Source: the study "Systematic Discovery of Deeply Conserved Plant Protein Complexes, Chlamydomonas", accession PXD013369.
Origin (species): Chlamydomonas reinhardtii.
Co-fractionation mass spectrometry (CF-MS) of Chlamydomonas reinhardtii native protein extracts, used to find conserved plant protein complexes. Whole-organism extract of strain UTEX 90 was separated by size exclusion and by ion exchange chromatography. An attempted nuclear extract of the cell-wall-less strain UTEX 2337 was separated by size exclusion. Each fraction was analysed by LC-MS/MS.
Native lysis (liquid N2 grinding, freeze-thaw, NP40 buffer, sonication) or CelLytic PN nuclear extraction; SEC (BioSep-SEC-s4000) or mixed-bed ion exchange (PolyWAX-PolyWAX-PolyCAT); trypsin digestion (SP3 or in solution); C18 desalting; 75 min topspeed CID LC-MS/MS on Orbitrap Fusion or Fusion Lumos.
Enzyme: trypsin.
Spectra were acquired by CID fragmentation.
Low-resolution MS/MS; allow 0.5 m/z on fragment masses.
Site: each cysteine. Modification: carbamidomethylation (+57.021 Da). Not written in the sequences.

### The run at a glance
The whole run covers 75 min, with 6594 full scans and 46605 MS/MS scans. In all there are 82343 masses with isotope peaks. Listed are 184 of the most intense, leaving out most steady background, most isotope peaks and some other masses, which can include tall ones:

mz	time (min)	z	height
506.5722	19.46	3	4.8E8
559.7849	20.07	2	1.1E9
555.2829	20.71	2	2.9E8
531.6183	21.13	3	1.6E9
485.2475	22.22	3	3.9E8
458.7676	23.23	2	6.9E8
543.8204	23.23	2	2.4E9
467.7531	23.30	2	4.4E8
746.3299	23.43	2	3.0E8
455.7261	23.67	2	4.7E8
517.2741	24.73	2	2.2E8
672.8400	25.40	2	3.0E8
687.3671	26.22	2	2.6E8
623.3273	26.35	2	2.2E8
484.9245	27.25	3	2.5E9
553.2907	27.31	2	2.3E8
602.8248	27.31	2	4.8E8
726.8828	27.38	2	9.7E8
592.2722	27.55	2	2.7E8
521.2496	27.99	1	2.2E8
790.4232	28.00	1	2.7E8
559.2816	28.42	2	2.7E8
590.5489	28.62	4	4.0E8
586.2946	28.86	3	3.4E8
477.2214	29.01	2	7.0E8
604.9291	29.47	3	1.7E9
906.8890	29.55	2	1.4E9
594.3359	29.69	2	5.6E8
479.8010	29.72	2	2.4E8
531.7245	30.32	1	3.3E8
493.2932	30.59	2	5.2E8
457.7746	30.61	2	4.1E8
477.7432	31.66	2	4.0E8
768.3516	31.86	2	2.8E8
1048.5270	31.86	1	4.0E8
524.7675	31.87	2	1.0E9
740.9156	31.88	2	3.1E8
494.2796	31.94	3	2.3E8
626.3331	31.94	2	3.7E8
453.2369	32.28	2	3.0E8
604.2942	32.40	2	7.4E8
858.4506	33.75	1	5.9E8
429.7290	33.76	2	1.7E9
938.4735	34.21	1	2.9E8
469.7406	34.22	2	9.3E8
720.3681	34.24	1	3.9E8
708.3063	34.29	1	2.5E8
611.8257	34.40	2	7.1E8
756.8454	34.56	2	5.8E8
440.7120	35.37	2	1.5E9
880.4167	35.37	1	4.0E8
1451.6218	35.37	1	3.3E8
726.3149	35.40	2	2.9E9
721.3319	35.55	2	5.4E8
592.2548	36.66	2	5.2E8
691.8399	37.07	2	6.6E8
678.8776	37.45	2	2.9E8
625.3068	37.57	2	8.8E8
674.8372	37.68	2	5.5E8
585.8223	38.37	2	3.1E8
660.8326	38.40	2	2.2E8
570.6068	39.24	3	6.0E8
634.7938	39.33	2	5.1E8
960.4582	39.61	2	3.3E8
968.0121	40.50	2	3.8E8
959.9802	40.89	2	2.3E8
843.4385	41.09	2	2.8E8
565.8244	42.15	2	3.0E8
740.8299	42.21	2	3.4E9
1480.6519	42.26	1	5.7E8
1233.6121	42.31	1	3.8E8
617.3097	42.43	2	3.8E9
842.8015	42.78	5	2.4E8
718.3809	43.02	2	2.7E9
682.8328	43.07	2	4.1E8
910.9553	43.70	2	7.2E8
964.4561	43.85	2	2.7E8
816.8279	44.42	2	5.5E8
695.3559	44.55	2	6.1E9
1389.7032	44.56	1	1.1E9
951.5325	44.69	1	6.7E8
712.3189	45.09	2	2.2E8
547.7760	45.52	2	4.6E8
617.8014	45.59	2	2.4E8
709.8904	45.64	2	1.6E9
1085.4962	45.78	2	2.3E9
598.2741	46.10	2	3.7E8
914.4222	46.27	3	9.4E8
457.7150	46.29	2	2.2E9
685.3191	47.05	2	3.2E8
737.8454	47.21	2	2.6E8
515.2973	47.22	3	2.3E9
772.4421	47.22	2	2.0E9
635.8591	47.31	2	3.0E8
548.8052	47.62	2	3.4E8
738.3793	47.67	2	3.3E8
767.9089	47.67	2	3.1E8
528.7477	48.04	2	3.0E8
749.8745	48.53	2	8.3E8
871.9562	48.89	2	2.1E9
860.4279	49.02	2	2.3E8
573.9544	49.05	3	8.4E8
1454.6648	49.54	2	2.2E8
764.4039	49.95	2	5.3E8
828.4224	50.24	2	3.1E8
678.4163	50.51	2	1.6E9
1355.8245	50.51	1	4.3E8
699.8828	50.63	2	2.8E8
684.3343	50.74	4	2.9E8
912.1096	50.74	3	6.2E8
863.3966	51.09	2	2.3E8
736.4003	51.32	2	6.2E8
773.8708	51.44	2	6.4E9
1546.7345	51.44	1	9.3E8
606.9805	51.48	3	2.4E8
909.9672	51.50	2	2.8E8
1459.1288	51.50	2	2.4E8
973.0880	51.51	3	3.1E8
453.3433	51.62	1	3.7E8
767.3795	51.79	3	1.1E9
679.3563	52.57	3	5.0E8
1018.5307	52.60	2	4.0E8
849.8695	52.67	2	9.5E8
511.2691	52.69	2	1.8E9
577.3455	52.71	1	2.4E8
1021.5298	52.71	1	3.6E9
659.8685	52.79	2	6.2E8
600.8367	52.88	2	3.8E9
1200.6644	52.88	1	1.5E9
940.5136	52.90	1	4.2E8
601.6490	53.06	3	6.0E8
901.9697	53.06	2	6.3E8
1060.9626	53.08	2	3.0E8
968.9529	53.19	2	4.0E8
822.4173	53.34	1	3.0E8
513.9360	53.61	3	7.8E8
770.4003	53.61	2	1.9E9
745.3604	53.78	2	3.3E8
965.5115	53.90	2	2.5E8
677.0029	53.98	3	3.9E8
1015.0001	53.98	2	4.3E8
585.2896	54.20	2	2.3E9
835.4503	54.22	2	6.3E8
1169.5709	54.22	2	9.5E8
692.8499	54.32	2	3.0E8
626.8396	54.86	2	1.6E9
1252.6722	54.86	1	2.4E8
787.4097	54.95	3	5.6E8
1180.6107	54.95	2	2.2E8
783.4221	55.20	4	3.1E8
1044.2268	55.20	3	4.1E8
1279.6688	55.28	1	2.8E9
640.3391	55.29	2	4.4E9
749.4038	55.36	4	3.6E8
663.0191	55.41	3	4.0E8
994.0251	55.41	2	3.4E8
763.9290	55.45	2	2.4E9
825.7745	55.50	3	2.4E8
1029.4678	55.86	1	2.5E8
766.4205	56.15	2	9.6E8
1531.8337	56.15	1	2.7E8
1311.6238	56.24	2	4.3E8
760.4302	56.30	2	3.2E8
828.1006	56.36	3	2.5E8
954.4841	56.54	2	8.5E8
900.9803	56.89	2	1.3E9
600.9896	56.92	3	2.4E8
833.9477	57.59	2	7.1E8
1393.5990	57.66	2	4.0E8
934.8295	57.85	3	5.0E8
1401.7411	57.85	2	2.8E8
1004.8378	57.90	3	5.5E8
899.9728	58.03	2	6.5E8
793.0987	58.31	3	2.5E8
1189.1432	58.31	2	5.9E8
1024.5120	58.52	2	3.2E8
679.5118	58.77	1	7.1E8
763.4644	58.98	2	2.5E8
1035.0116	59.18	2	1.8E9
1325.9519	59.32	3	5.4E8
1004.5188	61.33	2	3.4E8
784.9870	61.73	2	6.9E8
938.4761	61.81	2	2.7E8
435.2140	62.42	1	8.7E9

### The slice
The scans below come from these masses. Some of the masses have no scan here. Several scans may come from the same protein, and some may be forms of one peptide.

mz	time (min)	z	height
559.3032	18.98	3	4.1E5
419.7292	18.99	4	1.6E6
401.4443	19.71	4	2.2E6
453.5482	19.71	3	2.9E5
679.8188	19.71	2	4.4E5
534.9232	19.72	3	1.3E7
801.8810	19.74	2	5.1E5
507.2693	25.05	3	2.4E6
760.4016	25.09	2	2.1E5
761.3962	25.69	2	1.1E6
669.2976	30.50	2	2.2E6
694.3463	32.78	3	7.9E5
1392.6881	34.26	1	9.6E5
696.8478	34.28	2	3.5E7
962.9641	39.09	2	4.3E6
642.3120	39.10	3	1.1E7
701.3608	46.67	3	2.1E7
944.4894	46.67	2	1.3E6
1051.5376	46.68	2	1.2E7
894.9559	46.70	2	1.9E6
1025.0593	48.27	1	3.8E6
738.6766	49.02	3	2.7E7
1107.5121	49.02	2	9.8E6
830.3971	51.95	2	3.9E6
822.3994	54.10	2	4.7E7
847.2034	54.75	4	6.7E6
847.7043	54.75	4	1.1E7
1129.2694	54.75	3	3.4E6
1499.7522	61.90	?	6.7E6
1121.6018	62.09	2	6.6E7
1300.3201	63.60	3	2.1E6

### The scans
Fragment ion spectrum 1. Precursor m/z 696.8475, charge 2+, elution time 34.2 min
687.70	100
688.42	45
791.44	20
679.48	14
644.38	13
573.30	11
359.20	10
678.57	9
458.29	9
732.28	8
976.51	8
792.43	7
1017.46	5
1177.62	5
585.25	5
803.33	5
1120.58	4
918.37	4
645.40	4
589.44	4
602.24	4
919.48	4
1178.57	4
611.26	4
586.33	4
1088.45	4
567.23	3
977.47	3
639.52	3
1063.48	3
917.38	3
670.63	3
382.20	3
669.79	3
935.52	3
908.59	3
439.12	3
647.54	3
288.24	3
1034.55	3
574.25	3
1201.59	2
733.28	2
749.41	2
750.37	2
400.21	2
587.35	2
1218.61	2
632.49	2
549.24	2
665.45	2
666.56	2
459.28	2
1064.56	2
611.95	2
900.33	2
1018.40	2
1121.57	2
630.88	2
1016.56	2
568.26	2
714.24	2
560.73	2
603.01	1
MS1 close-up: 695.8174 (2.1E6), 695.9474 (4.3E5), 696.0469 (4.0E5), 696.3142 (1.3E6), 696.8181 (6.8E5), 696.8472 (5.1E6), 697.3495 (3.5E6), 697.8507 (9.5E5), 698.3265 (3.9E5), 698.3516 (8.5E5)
Fragment ions:
prec-H2O++	687.70
y7+	791.44
y6+	644.38
y5+	573.30
y3+	359.20
y4+	458.29
b8-NH3+	732.28
y9+	976.51
b11-NH3+	1017.46
y12+	1177.62
b7-NH3+	585.25
b9-NH3+	803.33
y11+	1120.58
b10-NH3+	918.37
y6+ isotope	645.40
y12++	589.44
b7+	602.24
y12+ isotope	1178.57
b12-NH3+	1088.45
y9+ isotope	977.47
y10+	1063.48
b10-H2O+	917.38
b10+	935.52
y2+	288.24
b11+	1034.55
b13-NH3+	1201.59
b8-NH3+ isotope	733.28
b8+	749.41
b5-NH3+	400.21
b13+	1218.61
y4+ isotope	459.28
y10+ isotope	1064.56
b11-NH3+ isotope	1018.40
y11+ isotope	1121.57
Best match: QSGGSGQFADVAIR
Est. probability: 99%
From: Elongation factor G, chloroplastic (CHLRE_02g076250v5, A0A2K3E076)

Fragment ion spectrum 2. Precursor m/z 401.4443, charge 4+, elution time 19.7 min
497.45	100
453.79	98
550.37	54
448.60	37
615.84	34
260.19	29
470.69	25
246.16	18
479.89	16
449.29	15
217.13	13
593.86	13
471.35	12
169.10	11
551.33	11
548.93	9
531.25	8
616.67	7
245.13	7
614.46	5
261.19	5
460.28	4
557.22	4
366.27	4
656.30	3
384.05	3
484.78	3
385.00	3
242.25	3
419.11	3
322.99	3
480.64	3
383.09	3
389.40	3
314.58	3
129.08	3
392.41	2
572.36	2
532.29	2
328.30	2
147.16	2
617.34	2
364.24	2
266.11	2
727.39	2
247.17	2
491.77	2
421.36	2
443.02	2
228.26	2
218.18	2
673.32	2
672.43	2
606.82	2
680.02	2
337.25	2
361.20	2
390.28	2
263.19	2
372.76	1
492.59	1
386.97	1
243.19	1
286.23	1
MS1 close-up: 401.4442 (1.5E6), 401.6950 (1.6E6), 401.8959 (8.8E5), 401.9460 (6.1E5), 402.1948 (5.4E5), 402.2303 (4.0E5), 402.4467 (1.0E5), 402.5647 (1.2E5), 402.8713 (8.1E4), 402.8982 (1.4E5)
Fragment ions:
y12+++	497.45
y11+++	453.79
b9++	550.37
b11+++	448.60
y2+	260.19
a2+	217.13
y8-H2O++	471.35
y9++	548.93
b2+	245.13
y10++	614.46
y2-H2O+	242.25
y1-H2O+	129.08
y1+	147.16
Best match: LMMMHANNREDIK
Est. probability: 99%
From: Elongation factor G, chloroplastic (CHLRE_02g076250v5, A0A2K3E076)

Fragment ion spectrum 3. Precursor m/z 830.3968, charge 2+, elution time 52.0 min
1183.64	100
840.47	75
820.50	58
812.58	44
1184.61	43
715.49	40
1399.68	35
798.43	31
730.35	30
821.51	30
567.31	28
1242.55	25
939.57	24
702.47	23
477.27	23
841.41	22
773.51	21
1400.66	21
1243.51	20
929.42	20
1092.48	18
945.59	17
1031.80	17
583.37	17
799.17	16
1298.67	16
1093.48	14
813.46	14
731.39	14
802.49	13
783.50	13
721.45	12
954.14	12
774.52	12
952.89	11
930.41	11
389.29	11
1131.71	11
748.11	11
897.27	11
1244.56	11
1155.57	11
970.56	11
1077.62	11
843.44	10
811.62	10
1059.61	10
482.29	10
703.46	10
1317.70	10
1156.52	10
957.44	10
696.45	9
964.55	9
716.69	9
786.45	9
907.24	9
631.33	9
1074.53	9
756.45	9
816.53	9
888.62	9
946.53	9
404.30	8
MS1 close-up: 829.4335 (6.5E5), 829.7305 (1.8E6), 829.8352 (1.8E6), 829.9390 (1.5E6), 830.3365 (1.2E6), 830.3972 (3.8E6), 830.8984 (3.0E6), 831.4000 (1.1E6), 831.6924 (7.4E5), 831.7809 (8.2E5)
Fragment ions:
y10+	1183.64
y7+	840.47
b7+	820.50
y10+ isotope	1184.61
y12+	1399.68
y8+	939.57
b4+	477.27
y7+ isotope	841.41
y12+ isotope	1400.66
y4+	583.37
y11+	1298.67
b7-H2O+	802.49
y6+	783.50
b6+	721.45
b10+	1077.62
b10-H2O+	1059.61
y3+	482.29
y5+	696.45
b9+	964.55
Best match: IM(+15.99)TDPFVGSLTFCR
Est. probability: 99%
From: Elongation factor G, chloroplastic (CHLRE_02g076250v5, A0A2K3E076)

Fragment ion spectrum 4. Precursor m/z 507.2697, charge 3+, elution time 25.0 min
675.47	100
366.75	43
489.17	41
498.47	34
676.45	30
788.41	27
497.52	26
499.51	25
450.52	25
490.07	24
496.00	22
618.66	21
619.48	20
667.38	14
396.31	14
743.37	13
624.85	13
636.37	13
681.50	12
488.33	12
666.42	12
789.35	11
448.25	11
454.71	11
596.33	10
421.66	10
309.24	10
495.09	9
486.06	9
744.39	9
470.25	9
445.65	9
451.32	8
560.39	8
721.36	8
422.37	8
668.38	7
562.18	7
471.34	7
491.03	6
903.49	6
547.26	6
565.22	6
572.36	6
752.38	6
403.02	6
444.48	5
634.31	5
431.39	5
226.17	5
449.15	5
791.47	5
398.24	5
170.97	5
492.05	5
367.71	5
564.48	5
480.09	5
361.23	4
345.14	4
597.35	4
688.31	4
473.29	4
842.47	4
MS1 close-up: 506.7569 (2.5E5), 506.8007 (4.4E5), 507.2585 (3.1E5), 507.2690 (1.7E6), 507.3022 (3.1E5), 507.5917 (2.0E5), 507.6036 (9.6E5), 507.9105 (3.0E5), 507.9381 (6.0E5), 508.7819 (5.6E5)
Fragment ions:
y12++	675.47
y7++	366.75
y5+	489.17
b7+	788.41
y11++	618.66
b7+ isotope	789.35
y6++	309.24
b8+	903.49
b4+	398.24
b2+	170.97
Best match: GIINKFDDKPGGMK
Est. probability: 99%
From: Elongation factor G, chloroplastic (CHLRE_02g076250v5, A0A2K3E076)

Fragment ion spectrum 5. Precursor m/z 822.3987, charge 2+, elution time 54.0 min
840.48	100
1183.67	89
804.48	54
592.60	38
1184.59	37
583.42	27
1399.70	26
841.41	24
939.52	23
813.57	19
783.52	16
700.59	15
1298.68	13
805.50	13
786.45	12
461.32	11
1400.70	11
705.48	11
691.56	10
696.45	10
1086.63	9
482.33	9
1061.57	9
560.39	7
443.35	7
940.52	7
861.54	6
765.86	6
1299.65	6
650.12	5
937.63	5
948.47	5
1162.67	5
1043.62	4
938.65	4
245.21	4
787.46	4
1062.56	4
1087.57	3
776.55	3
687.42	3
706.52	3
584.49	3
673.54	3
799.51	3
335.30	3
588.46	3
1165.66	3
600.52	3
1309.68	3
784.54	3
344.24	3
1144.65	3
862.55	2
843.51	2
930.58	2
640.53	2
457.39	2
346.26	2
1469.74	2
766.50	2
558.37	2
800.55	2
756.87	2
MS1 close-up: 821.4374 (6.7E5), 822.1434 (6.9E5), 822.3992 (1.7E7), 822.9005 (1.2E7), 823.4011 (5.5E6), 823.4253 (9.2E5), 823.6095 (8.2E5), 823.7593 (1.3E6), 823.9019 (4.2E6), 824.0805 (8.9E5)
Against scan 3, the neutral mass is about 16.00 Da lighter. Shared peaks include that scan's y4+, y5+, y6+, y7+, y8+, y10+, y11+ and y12+. Moved by the same mass: scan 3's b4+ to 461.32, b6+ to 705.48, b7+ to 804.48, b9+ to 948.47, b10+ to 1061.57.
Fragment ions:
y7+	840.48
y10+	1183.67
b7+	804.48
y10++	592.60
y10+ isotope	1184.59
y4+	583.42
y12+	1399.70
y7+ isotope	841.41
y8+	939.52
prec-H2O++	813.57
y6+	783.52
y12++	700.59
y11+	1298.68
b7+ isotope	805.50
b7-H2O+	786.45
b4+	461.32
y12+ isotope	1400.70
b6+	705.48
y12-H2O++	691.56
y5+	696.45
y9+	1086.63
y3+	482.33
b10+	1061.57
b4-H2O+	443.35
y8+ isotope	940.52
b8+	861.54
y13++	765.86
y11+ isotope	1299.65
y11++	650.12
b9+	948.47
b11+	1162.67
b10-H2O+	1043.62
b2+	245.21
b10+ isotope	1062.56
y9+ isotope	1087.57
a7+	776.55
b6-H2O+	687.42
b6+ isotope	706.52
y4+ isotope	584.49
y2+	335.30
y10-H2O+	1165.66
b12+	1309.68
y6+ isotope	784.54
b11-H2O+	1144.65
b8+ isotope	862.55
b8-H2O+	843.51
b9-H2O+	930.58
b3+	346.26
b13+	1469.74
b5+	558.37
Best match: IMTDPFVGSLTFCR
Est. probability: 99%
From: Elongation factor G, chloroplastic (CHLRE_02g076250v5, A0A2K3E076)

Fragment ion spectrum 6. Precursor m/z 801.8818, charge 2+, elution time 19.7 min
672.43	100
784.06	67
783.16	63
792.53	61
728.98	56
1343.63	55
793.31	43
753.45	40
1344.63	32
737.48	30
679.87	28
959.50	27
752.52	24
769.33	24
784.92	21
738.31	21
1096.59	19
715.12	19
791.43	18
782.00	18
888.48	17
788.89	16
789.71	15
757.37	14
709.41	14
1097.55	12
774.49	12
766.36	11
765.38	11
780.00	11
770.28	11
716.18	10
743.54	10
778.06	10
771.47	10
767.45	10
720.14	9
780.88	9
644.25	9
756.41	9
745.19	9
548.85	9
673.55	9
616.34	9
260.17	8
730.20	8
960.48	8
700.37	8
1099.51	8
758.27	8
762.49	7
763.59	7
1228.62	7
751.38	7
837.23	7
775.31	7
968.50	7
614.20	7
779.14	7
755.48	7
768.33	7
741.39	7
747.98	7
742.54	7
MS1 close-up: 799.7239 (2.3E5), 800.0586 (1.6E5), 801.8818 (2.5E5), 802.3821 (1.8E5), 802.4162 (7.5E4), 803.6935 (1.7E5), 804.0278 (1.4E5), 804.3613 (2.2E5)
Same neutral mass as scan 2, in a different charge state and at about the same time. Recurring here: scan 2's y2+, y9++ and y10++.
Fragment ions:
b11++	672.43
prec-H2O++	792.53
b12++	728.98
b11+	1343.63
b11+ isotope	1344.63
y11++	679.87
y8+	959.50
y9+	1096.59
y7+	888.48
y6-NH3+	757.37
y9+ isotope	1097.55
y6+	774.49
b5+	644.25
y6-H2O+	756.41
y9++	548.85
a5+	616.34
y2+	260.17
y8+ isotope	960.48
b9+	1099.51
y6-NH3+ isotope	758.27
b10+	1228.62
y6+ isotope	775.31
y10++	614.20
Best match: LMMMHANNREDIK
Est. probability: 99%
From: Elongation factor G, chloroplastic (CHLRE_02g076250v5, A0A2K3E076)

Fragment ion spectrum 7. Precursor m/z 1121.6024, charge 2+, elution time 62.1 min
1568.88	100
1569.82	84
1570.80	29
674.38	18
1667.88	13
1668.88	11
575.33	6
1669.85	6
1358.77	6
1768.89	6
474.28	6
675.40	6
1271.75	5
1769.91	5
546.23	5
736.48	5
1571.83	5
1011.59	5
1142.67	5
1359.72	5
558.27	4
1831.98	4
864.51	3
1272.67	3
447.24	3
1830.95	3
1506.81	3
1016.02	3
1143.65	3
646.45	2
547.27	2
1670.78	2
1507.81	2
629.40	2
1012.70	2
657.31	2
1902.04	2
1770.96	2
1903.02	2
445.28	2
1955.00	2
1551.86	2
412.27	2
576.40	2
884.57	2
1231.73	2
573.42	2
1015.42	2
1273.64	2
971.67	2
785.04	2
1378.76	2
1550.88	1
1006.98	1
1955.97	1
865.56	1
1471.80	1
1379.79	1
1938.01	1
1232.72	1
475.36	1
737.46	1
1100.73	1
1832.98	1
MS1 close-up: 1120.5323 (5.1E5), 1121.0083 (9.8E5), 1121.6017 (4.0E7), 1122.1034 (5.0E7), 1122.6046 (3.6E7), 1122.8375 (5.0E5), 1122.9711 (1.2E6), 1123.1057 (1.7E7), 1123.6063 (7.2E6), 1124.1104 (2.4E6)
Fragment ions:
y13+	1568.88
y13+ isotope	1569.82
b6+	674.38
y14+	1667.88
y14+ isotope	1668.88
b5+	575.33
b14+	1669.85
y11+	1358.77
b15+	1768.89
y4+	474.28
b6+ isotope	675.40
y10+	1271.75
b15+ isotope	1769.91
y6+	736.48
y8+	1011.59
y9+	1142.67
y11+ isotope	1359.72
b5-NH3+	558.27
y15+ isotope	1831.98
y7+	864.51
y10+ isotope	1272.67
y15+	1830.95
b13+	1506.81
y9+ isotope	1143.65
a6+	646.45
b14+ isotope	1670.78
b13+ isotope	1507.81
y8+ isotope	1012.70
b6-NH3+	657.31
y16+	1902.04
y16+ isotope	1903.02
b17+	1955.00
b4+	412.27
b5+ isotope	576.40
b8+	884.57
y5+	573.42
b12+	1378.76
b17+ isotope	1955.97
y7+ isotope	865.56
b12+ isotope	1379.79
b17-NH3+	1938.01
y4+ isotope	475.36
y6+ isotope	737.46
Best match: LVQAYVPLSEMFQYVSVLR
Est. probability: 99%
From: Elongation factor G, chloroplastic (CHLRE_02g076250v5, A0A2K3E076)

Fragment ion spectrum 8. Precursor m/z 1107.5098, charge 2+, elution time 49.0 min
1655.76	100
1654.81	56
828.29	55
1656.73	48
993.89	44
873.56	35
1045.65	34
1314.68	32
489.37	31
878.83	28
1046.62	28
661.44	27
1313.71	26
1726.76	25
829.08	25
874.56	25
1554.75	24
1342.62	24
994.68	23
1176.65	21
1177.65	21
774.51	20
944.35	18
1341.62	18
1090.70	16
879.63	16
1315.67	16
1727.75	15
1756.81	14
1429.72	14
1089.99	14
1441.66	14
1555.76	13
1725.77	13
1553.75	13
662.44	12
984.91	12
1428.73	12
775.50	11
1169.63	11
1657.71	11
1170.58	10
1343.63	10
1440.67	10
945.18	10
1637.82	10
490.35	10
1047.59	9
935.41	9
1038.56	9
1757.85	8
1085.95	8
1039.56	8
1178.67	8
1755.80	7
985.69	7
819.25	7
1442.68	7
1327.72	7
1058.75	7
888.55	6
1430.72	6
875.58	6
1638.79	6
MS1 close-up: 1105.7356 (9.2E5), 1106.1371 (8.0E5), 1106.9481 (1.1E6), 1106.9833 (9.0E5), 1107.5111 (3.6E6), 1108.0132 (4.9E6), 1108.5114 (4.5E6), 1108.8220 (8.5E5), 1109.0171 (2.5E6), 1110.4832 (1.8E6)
Fragment ions:
y15+	1654.81
y15++	828.29
y18++	993.89
y8+	873.56
y10+	1045.65
y4+	489.37
y10+ isotope	1046.62
y6+	661.44
y12+	1313.71
y8+ isotope	874.56
y11+	1176.65
y7+	774.51
b12+	1341.62
b16+	1725.77
b14+	1553.75
y6+ isotope	662.44
y13+	1428.73
y7+ isotope	775.50
b10+	1169.63
b13+	1440.67
y15-NH3+	1637.82
y4+ isotope	490.35
b9+	1038.56
y16+	1755.80
y15-NH3+ isotope	1638.79
Best match: VEVMTPEDHMGDVIGDLNSR
Est. probability: 99%
From: Elongation factor G, chloroplastic (CHLRE_02g076250v5, A0A2K3E076)

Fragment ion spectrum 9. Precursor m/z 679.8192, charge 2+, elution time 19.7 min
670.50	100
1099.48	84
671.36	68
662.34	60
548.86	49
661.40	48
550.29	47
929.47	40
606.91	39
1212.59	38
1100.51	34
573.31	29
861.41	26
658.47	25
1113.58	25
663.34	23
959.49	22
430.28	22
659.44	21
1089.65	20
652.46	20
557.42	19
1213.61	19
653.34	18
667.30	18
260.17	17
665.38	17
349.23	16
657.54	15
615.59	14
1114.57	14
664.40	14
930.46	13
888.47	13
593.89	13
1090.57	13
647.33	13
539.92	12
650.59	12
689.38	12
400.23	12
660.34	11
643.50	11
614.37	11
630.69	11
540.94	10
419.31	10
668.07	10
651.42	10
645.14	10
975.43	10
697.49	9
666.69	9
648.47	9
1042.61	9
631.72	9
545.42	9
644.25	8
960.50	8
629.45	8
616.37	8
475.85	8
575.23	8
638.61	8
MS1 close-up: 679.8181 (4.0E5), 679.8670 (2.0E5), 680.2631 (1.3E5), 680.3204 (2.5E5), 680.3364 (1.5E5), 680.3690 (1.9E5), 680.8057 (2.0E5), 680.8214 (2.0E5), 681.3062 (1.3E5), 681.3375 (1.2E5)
Against scan 2, this peptide measures about 244.12 Da lighter. The two peak together, so the shorter may have broken off the longer in the ion source. The peaks in common include scan 2's y2+, y9++ and y10++.
Fragment ions:
prec-H2O++	670.50
b9+	1099.48
y9++	548.86
b9++	550.29
b10++	606.91
b10+	1212.59
b9+ isotope	1100.51
y8+	959.49
b10+ isotope	1213.61
y2+	260.17
y7+	888.47
b3+	400.23
y10++	614.37
y8+ isotope	960.50
Best match: MMHANNREDIK
Est. probability: 99%
From: Elongation factor G, chloroplastic (CHLRE_02g076250v5, A0A2K3E076)

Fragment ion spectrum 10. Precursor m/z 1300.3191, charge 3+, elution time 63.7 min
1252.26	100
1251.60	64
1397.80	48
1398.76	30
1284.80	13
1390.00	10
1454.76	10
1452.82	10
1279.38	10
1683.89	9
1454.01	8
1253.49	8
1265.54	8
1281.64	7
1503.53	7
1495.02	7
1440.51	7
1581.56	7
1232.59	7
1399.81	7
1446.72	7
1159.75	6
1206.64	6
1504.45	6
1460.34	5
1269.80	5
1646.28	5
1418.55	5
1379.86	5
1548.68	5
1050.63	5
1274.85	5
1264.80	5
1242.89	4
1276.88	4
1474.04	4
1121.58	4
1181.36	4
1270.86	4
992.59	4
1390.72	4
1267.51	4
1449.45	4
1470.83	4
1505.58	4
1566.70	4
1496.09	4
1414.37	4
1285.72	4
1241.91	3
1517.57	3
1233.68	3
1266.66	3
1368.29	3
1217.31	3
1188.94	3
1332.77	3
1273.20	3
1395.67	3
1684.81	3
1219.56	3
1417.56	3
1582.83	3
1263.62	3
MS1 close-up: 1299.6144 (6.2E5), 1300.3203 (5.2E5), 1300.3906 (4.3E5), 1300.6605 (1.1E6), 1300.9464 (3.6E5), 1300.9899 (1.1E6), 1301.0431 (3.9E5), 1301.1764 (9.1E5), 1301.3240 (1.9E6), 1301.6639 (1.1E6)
Fragment ions:
y23++	1251.60
b13+	1397.80
b13+ isotope	1398.76
b12+	1284.80
y25++	1390.00
y13+	1452.82
y13+ isotope	1454.01
y9+	1050.63
b11+	1121.58
b10+	992.59
b12+ isotope	1285.72
y12+	1395.67
Best match: GVQPLLDAVVEYLPSPLDIEAVQGVDMNDAEVSM(+15.99)IR
Est. probability: 65%
Not ruled out: GVQPLLDAVVEYLPSPLDIEAVQGVDM(+15.99)NDAEVSMIR (prob. 20%)
These differ only in where the modification sits.
From: Elongation factor G, chloroplastic (CHLRE_02g076250v5, A0A2K3E076)

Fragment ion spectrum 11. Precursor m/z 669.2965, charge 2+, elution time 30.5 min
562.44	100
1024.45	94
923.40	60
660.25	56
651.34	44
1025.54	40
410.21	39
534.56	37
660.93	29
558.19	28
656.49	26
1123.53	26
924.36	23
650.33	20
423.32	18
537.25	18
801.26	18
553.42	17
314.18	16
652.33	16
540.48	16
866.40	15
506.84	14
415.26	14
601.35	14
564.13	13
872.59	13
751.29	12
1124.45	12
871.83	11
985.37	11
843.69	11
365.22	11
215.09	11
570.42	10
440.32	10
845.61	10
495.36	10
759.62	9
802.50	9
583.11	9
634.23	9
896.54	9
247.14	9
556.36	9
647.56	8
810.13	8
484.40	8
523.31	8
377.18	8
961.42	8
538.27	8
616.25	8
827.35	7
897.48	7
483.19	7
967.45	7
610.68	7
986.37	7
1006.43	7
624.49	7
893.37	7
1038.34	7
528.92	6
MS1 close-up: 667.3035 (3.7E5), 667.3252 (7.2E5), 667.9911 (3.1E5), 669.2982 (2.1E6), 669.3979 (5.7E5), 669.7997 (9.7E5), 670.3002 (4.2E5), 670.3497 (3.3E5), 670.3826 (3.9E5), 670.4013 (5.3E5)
Fragment ions:
y10++	562.44
y9+	1024.45
y8+	923.40
prec-H2O++	660.25
y9+ isotope	1025.54
y10+	1123.53
y8+ isotope	924.36
y5+	650.33
y4+	537.25
b3+	314.18
y7+	866.40
b4+	415.26
y6+	751.29
y10+ isotope	1124.45
b2+	215.09
y3+	377.18
b9+	961.42
y4+ isotope	538.27
y9-H2O+	1006.43
Best match: DVVTGDTLCDDK
Est. probability: 99%
From: Elongation factor G, chloroplastic (CHLRE_02g076250v5, A0A2K3E076)

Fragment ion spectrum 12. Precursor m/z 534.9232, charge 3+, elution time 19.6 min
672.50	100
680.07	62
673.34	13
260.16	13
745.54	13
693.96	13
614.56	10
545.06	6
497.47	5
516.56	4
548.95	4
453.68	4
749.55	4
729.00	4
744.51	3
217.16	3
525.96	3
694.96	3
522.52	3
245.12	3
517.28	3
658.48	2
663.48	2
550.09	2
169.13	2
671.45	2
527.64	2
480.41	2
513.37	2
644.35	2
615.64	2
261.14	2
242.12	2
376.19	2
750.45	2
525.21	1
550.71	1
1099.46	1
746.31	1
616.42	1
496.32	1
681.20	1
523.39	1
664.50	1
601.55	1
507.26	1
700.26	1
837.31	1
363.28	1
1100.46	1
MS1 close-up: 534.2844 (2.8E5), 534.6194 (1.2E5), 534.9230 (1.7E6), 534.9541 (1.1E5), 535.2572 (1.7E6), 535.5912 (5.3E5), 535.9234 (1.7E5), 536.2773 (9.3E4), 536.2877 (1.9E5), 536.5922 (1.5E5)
The same neutral mass as scan 2, in a different charge state and at about the same time. Recurring here: scan 2's b2+, y2+, y9++, y10++, y11+++ and y12+++.
Fragment ions:
b11++	672.50
y11++	680.07
y2+	260.16
y12++	745.54
y10++	614.56
y12+++	497.47
y9++	548.95
y11+++	453.68
b12++	729.00
a2+	217.16
b2+	245.12
b11-H2O++	663.48
Best match: LMMMHANNREDIK
Est. probability: 99%
From: Elongation factor G, chloroplastic (CHLRE_02g076250v5, A0A2K3E076)

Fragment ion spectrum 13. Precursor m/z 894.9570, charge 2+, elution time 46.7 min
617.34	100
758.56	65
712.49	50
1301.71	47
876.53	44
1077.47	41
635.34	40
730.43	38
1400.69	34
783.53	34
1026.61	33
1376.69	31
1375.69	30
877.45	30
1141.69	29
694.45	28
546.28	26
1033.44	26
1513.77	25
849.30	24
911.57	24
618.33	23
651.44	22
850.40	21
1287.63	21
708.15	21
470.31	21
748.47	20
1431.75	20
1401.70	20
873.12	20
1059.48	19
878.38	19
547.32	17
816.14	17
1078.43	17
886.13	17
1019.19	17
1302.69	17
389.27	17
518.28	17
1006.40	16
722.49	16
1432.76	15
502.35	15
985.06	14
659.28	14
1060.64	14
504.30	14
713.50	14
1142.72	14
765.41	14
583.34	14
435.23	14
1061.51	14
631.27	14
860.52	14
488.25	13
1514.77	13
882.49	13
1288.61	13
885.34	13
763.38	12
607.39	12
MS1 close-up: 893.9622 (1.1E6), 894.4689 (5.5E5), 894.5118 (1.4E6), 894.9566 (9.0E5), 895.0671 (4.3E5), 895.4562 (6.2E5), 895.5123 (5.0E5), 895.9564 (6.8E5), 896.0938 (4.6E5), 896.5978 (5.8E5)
Fragment ions:
y13++	758.56
y6+	712.49
y11+	1301.71
b10+	1077.47
b13+	1400.69
y7+	783.53
y9+	1026.61
y10+	1141.69
y6-H2O+	694.45
b14+	1513.77
y8+	911.57
y11++	651.44
b12+	1287.63
y12++	708.15
b5-H2O+	470.31
b13+ isotope	1401.70
b10-H2O+	1059.48
y14++	816.14
b10+ isotope	1078.43
prec-H2O++	886.13
y11+ isotope	1302.69
y3+	389.27
b9+	1006.40
y4+	502.35
b10-H2O+ isotope	1060.64
y6+ isotope	713.50
y10+ isotope	1142.72
b5+	488.25
b14+ isotope	1514.77
b12+ isotope	1288.61
b7+	763.38
Best match: TGDTLCDDKAPIILEK
Est. probability: 99%
From: Elongation factor G, chloroplastic (CHLRE_02g076250v5, A0A2K3E076)

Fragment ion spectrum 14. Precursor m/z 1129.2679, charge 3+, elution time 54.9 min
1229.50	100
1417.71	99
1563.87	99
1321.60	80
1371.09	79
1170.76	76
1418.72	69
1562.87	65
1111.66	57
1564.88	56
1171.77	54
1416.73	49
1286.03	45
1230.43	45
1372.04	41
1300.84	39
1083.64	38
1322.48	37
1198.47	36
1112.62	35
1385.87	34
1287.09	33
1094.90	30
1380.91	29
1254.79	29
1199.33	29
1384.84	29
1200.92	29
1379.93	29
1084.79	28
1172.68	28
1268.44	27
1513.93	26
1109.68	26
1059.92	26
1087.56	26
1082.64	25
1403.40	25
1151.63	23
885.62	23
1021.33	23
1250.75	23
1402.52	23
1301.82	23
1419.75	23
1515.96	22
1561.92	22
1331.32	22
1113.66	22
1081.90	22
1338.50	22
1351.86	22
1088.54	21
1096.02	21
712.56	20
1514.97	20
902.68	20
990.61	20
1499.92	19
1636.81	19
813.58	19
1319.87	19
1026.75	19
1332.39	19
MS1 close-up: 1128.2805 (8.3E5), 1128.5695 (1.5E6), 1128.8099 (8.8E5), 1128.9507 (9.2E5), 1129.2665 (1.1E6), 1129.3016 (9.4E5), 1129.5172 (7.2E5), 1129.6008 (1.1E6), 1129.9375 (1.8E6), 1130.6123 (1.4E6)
Fragment ions:
y23++	1229.50
y25++	1321.60
y26++	1371.09
y24++	1286.03
y22++	1200.92
y13+	1515.96
y6+	712.56
y9+	1026.75
Best match: AAFAGDIVAIGGLKDVVTGDTLCDDKAPIILEK
Est. probability: 90%
From: Elongation factor G, chloroplastic (CHLRE_02g076250v5, A0A2K3E076)

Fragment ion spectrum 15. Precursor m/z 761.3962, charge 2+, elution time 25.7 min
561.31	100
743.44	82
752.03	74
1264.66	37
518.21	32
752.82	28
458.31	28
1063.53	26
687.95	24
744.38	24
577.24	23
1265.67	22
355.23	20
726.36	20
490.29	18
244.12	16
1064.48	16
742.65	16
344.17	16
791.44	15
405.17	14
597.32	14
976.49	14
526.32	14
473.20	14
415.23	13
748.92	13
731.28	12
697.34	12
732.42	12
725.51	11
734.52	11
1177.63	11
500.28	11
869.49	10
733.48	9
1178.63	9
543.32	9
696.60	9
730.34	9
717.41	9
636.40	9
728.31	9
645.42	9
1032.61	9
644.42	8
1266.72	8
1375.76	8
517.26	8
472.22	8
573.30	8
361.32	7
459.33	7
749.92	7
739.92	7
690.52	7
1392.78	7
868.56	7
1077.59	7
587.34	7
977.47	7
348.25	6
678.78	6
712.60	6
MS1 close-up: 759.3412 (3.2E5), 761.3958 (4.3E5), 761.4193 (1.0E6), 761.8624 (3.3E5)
Fragment ions:
prec-H2O++	752.03
y13+	1264.66
y4+ or b5+	458.31
y10+	1063.53
y13+ isotope	1265.67
y10+ isotope	1064.48
b3+	344.17
y7+	791.44
y9+	976.49
y12+	1177.63
y12+ isotope	1178.63
b8+	730.34
y6+	644.42
a6+	517.26
y5+	573.30
y14+	1392.78
y9+ isotope	977.47
Best match: KQSGGSGQFADVAIR picked at isotope +1
Est. probability: 99%
From: Elongation factor G, chloroplastic (CHLRE_02g076250v5, A0A2K3E076)

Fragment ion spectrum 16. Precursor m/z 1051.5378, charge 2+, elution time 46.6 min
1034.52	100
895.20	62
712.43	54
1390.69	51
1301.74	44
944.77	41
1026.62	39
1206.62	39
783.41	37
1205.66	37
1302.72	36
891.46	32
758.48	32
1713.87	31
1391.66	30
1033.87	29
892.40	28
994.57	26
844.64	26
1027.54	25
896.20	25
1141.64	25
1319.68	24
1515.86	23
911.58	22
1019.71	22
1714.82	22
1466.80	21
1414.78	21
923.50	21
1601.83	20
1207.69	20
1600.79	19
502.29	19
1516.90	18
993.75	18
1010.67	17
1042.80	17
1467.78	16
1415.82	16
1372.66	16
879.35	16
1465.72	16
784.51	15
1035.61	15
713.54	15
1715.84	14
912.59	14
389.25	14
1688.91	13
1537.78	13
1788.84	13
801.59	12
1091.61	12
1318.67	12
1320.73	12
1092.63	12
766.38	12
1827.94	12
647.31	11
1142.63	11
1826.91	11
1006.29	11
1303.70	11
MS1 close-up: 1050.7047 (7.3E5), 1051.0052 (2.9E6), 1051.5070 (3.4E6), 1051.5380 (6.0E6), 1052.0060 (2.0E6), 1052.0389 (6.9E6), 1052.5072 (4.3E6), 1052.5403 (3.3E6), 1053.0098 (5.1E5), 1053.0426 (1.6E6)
Relative to scan 13, the neutral mass is about 313.16 Da heavier. The two peak together, so the shorter may have broken off the longer in the ion source. The peaks in common include that scan's y3+, y4+, y6+, y8+, y9+, y10+, y11+ and y13++. Moved by the same mass: that scan's b9+ to 1319.68 (b12+ here), b10+ to 1390.69 (b13+ here), b12+ to 1600.79 (b15+ here), b13+ to 1713.87 (b16+ here), b14+ to 1826.91 (b17+ here).
Fragment ions:
y16++	895.20
y6+	712.43
b13+	1390.69
y11+	1301.74
y17++	944.77
y9+	1026.62
y7+ or b8-H2O+	783.41
y11+ isotope	1302.72
y13++	758.48
b16+	1713.87
b13+ isotope	1391.66
y15++	844.64
y9+ isotope	1027.54
y10+	1141.64
b12+	1319.68
y13+	1515.86
y8+	911.58
b16+ isotope	1714.82
y12+	1414.78
b15+ isotope	1601.83
b15+	1600.79
y4+	502.29
y13+ isotope	1516.90
prec-H2O++	1042.80
y12+ isotope	1415.82
b13-H2O+	1372.66
y6+ isotope	713.54
y8+ isotope	912.59
y3+	389.25
y16+	1788.84
b12+ isotope	1320.73
b17+ isotope	1827.94
y10+ isotope	1142.63
b17+	1826.91
Best match: DVVTGDTLCDDKAPIILEK
Est. probability: 99%
From: Elongation factor G, chloroplastic (CHLRE_02g076250v5, A0A2K3E076)

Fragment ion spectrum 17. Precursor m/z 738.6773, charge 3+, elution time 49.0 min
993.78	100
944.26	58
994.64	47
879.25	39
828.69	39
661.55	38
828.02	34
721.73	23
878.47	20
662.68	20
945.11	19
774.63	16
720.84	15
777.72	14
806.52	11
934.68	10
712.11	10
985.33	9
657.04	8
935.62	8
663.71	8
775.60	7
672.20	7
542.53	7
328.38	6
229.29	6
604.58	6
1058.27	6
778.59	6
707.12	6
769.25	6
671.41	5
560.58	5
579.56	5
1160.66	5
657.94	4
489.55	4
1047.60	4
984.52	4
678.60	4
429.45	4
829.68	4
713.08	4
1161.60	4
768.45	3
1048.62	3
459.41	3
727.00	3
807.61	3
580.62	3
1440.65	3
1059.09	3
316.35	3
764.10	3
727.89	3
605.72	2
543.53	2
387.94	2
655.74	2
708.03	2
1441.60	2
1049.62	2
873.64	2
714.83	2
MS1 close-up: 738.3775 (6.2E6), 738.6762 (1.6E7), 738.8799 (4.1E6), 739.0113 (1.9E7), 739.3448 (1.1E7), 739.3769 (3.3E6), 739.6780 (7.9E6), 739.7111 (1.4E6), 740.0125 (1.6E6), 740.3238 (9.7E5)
The same neutral mass as scan 8, at another charge and at about the same time. Shared peaks include scan 8's b13+, y4+, y6+, y7+, y8+, y15++ and y18++.
Fragment ions:
y18++	993.78
y17++	944.26
y6+	661.55
y15++	828.02
y16++	878.47
y6+ isotope	662.68
y7+	774.63
b13++	720.84
b14++	777.72
b13-H2O++	712.11
y18-H2O+++ or y12++	657.04
y7+ isotope	775.60
b3+	328.38
b2+	229.29
y5+	604.58
y19++	1058.27
b12++	671.41
b5+	560.58
y4+	489.55
b4+	459.41
b13+	1440.65
y5+ isotope	605.72
y7++	387.94
b13+ isotope	1441.60
y8+	873.64
Best match: VEVMTPEDHMGDVIGDLNSR
Est. probability: 99%
From: Elongation factor G, chloroplastic (CHLRE_02g076250v5, A0A2K3E076)

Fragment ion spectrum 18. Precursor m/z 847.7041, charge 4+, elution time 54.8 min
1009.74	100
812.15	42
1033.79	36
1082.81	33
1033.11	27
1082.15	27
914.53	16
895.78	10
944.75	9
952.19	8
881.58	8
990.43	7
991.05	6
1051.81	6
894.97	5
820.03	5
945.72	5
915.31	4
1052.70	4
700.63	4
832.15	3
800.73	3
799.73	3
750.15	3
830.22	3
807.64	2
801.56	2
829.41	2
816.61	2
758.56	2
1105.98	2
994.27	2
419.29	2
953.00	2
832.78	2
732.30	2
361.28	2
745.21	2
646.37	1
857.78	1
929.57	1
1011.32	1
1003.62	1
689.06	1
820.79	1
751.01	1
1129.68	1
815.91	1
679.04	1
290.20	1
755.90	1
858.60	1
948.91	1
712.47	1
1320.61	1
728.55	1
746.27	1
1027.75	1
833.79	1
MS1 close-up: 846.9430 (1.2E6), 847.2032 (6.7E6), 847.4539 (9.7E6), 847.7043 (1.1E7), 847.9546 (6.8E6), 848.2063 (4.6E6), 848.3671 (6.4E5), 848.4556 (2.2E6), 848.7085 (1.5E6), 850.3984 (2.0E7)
Fragment ions:
y30+++	1033.11
y31+++	1082.15
y26+++	914.53
y17++	944.75
y27+++	952.19
y28+++	990.43
y19++	1051.81
y16++	894.97
y23+++	820.03
b15++	700.63
b17++	799.73
b16++	750.15
y13++	758.56
Best match: AAFAGDIVAIGGLKDVVTGDTLCDDKAPIILEK picked at isotope +2
Est. probability: 99%
From: Elongation factor G, chloroplastic (CHLRE_02g076250v5, A0A2K3E076)

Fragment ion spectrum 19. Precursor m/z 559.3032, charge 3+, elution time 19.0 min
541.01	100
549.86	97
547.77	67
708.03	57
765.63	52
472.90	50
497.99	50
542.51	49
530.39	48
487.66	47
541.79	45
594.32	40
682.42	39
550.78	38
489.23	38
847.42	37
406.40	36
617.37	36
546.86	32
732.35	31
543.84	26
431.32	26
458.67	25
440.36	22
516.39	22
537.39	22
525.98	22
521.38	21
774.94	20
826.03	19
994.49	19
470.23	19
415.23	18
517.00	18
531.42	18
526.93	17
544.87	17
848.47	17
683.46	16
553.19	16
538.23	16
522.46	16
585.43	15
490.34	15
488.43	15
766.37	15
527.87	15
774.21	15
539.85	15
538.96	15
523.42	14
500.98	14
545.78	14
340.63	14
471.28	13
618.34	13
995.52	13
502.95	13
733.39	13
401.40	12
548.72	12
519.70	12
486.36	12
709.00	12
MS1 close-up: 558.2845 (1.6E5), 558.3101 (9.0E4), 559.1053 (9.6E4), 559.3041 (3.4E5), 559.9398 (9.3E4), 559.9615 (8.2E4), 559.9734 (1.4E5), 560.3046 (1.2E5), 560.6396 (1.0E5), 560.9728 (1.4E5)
Fragment ions:
b14++	765.63
b8++	472.90
y9++	497.99
b9++	530.39
b10++	594.32
b6+	682.42
y5+	489.23
y8+	847.42
y6+	617.37
y7+	732.35
b4+	440.36
b9-H2O++	521.38
y9+	994.49
b7++ or y8-H2O++	415.23
y8+ isotope	848.47
b6+ isotope	683.46
y5+ isotope	490.34
y6+ isotope	618.34
y9+ isotope	995.52
y7+ isotope	733.39
Best match: RGIINKFDDKPGGMK
Est. probability: 99%
From: Elongation factor G, chloroplastic (CHLRE_02g076250v5, A0A2K3E076)

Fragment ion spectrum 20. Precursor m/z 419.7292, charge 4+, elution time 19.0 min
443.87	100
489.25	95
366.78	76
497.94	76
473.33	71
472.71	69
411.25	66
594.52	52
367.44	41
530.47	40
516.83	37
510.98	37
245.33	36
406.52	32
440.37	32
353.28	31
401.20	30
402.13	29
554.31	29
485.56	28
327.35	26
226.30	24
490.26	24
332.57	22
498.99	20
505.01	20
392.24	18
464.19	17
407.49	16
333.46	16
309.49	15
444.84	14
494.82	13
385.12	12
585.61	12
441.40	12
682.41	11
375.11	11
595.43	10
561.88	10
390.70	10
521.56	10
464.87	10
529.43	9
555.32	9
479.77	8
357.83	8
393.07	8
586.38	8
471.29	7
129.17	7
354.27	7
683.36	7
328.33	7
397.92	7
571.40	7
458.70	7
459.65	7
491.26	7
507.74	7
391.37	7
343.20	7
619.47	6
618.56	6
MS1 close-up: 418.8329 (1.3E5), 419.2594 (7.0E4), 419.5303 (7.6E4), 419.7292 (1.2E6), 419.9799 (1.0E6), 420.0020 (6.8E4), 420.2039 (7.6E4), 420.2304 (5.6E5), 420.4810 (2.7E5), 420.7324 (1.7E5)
Same neutral mass as scan 19, in a different charge state and at about the same time. The peaks in common include scan 19's b4+, b6+, b8++, b9++, b10++, y5+ and y9++.
Fragment ions:
y5+	489.25
y7++	366.78
y9++	497.94
b8++	472.71
b10++	594.52
b9++	530.47
b14+++	510.98
b4+	440.37
b5+	554.31
b3+	327.35
y5+ isotope	490.26
y4+	392.24
b4+ isotope	441.40
b6+	682.41
y10+++ or y4-NH3+	375.11
y10++	561.88
b5+ isotope	555.32
y5-H2O+	471.29
Best match: RGIINKFDDKPGGMK
Est. probability: 99%
From: Elongation factor G, chloroplastic (CHLRE_02g076250v5, A0A2K3E076)

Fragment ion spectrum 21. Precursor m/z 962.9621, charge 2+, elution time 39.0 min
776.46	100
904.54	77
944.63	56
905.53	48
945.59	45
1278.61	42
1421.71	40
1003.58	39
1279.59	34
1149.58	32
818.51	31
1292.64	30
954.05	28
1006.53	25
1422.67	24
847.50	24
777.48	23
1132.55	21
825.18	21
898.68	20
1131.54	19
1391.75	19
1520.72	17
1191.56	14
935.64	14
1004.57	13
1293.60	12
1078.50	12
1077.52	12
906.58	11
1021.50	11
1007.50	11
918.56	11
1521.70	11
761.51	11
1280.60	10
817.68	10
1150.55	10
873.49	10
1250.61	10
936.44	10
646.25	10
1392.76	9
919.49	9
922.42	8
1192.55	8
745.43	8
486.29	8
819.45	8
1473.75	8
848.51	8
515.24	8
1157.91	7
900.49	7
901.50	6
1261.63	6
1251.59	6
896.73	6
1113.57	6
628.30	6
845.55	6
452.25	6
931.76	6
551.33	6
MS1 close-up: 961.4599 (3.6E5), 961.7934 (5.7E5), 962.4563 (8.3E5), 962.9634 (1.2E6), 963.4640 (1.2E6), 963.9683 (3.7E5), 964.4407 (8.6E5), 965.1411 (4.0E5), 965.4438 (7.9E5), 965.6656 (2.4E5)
Fragment ions:
y6+	776.46
y8+	904.54
y8+ isotope	905.53
y12+	1421.71
y9+	1003.58
b10+	1149.58
y11+	1292.64
prec-H2O++	954.05
y12+ isotope	1422.67
y7+	847.50
y6+ isotope	777.48
y10+ or b10-NH3+	1132.55
y14++	825.18
y15++	898.68
b10-H2O+	1131.54
y13+	1520.72
y9+ isotope	1004.57
y11+ isotope	1293.60
b9+	1078.50
b8+	1021.50
y13+ isotope	1521.70
b10+ isotope	1150.55
b7+	922.42
b4-H2O+	486.29
b13+	1473.75
y7+ isotope	848.51
y3+	452.25
y4+	551.33
Best match: EFKVECEVGAPQVNYR
Est. probability: 99%
From: Elongation factor G, chloroplastic (CHLRE_02g076250v5, A0A2K3E076)

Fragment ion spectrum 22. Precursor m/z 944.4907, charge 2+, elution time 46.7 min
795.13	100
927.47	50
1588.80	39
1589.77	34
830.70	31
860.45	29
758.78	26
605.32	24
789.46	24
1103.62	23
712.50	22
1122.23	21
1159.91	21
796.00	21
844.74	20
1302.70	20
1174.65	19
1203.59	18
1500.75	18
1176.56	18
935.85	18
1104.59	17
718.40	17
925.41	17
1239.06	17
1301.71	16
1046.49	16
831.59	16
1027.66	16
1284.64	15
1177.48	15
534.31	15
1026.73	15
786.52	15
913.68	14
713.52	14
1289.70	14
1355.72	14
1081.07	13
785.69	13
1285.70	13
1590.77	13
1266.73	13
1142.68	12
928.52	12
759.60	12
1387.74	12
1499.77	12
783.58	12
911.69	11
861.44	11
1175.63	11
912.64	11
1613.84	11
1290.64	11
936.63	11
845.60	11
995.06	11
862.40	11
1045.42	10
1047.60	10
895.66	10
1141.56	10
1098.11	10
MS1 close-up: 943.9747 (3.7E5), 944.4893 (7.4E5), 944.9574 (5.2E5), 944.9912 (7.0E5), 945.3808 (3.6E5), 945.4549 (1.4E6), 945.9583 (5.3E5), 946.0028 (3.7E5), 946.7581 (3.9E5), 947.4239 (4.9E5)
Relative to scan 13, the neutral mass is about 99.07 Da heavier. The two peak together, so the shorter may have broken off the longer in the ion source. Recurring here: that scan's y6+, y7+, y8+, y9+, y10+ and y11+. Moved by the same mass: scan 13's b10+ to 1176.56 (b11+ here), b13+ to 1499.77 (b14+ here).
Fragment ions:
y6+	712.50
b11+	1176.56
y11+	1301.71
y11-NH3+	1284.64
b11+ isotope	1177.48
y9+	1026.73
y11-NH3+ isotope	1285.70
b14+	1499.77
y7+	783.58
y8+	911.69
y14-NH3+	1613.84
y10+	1141.56
Best match: VTGDTLCDDKAPIILEK
Est. probability: 99%
From: Elongation factor G, chloroplastic (CHLRE_02g076250v5, A0A2K3E076)

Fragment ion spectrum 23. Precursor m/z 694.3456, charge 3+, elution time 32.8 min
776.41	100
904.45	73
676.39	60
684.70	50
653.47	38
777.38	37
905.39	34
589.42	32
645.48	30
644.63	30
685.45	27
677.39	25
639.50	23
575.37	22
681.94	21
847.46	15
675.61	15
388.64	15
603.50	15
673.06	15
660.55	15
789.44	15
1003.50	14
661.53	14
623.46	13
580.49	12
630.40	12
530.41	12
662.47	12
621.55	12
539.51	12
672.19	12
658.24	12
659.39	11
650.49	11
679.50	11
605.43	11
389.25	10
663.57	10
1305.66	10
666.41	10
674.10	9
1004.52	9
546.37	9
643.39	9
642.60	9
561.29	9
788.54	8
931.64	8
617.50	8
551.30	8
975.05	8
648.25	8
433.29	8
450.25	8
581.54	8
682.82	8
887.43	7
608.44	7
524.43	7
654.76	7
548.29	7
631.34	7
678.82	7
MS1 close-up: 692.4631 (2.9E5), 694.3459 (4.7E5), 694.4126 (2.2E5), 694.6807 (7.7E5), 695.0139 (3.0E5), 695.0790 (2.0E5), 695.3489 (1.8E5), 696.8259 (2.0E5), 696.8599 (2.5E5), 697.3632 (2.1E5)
Compared with scan 21, this peptide measures about 156.11 Da heavier. Shared peaks include that scan's y4+, y6+, y7+, y8+ and y9+. Shifted by that mass: that scan's b10+ to 1305.66 (b11+ here).
Fragment ions:
y6+	776.41
y8+	904.45
b11++	653.47
y6+ isotope	777.38
y8+ isotope	905.39
b9++	589.42
y7+	847.46
b6+	789.44
y9+	1003.50
b9-H2O++	580.49
y5+	679.50
b11+	1305.66
y9+ isotope	1004.52
b5-NH3+	643.39
y16+++	642.60
b4+	561.29
y4+	551.30
b3+	433.29
y8-NH3+	887.43
Best match: REFKVECEVGAPQVNYR
Est. probability: 99%
From: Elongation factor G, chloroplastic (CHLRE_02g076250v5, A0A2K3E076)

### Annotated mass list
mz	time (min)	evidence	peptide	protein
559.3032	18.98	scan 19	RGIINKFDDKPGGMK	Elongation factor G, chloroplastic (A0A2K3E076)
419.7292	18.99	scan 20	RGIINKFDDKPGGMK	Elongation factor G, chloroplastic (A0A2K3E076)
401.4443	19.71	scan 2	LMMMHANNREDIK	Elongation factor G, chloroplastic (A0A2K3E076)
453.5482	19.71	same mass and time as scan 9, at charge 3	MMHANNREDIK	Elongation factor G, chloroplastic (A0A2K3E076)
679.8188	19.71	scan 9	MMHANNREDIK	Elongation factor G, chloroplastic (A0A2K3E076)
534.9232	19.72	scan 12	LMMMHANNREDIK	Elongation factor G, chloroplastic (A0A2K3E076)
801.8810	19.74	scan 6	LMMMHANNREDIK	Elongation factor G, chloroplastic (A0A2K3E076)
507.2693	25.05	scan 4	GIINKFDDKPGGMK	Elongation factor G, chloroplastic (A0A2K3E076)
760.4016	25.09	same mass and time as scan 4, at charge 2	GIINKFDDKPGGMK	Elongation factor G, chloroplastic (A0A2K3E076)
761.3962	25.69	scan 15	KQSGGSGQFADVAIR picked at isotope +1	Elongation factor G, chloroplastic (A0A2K3E076)
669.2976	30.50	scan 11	DVVTGDTLCDDK	Elongation factor G, chloroplastic (A0A2K3E076)
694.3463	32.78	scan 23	REFKVECEVGAPQVNYR	Elongation factor G, chloroplastic (A0A2K3E076)
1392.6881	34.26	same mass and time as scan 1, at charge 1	QSGGSGQFADVAIR	Elongation factor G, chloroplastic (A0A2K3E076)
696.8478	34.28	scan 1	QSGGSGQFADVAIR	Elongation factor G, chloroplastic (A0A2K3E076)
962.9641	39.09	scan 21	EFKVECEVGAPQVNYR	Elongation factor G, chloroplastic (A0A2K3E076)
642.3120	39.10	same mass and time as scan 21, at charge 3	EFKVECEVGAPQVNYR	Elongation factor G, chloroplastic (A0A2K3E076)
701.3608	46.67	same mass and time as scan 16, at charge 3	DVVTGDTLCDDKAPIILEK	Elongation factor G, chloroplastic (A0A2K3E076)
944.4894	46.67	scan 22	VTGDTLCDDKAPIILEK	Elongation factor G, chloroplastic (A0A2K3E076)
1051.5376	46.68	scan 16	DVVTGDTLCDDKAPIILEK	Elongation factor G, chloroplastic (A0A2K3E076)
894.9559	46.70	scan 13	TGDTLCDDKAPIILEK	Elongation factor G, chloroplastic (A0A2K3E076)
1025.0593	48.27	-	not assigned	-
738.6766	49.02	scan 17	VEVMTPEDHMGDVIGDLNSR	Elongation factor G, chloroplastic (A0A2K3E076)
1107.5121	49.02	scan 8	VEVMTPEDHMGDVIGDLNSR	Elongation factor G, chloroplastic (A0A2K3E076)
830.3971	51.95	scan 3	IM(+15.99)TDPFVGSLTFCR	Elongation factor G, chloroplastic (A0A2K3E076)
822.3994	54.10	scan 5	IMTDPFVGSLTFCR	Elongation factor G, chloroplastic (A0A2K3E076)
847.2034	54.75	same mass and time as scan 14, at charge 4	AAFAGDIVAIGGLKDVVTGDTLCDDKAPIILEK	Elongation factor G, chloroplastic (A0A2K3E076)
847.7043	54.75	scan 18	AAFAGDIVAIGGLKDVVTGDTLCDDKAPIILEK picked at isotope +2	Elongation factor G, chloroplastic (A0A2K3E076)
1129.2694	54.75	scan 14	AAFAGDIVAIGGLKDVVTGDTLCDDKAPIILEK	Elongation factor G, chloroplastic (A0A2K3E076)
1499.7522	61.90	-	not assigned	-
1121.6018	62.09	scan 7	LVQAYVPLSEMFQYVSVLR	Elongation factor G, chloroplastic (A0A2K3E076)
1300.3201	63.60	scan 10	GVQPLLDAVVEYLPSPLDIEAVQGVDMNDAEVSM(+15.99)IR (site uncertain)	Elongation factor G, chloroplastic (A0A2K3E076)

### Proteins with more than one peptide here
- Scans 1, 2, 3, 4, 5, 6, 7, 8, 9, 10, 11, 12, 13, 14, 15, 16, 17, 18, 19, 20, 21, 22 and 23: 17 peptides of Elongation factor G, chloroplastic (CHLRE_02g076250v5, A0A2K3E076). These scans cover residues 345-380, 395-408, 434-479, 546-562, 577-591 and 686-739 of its 776 residues.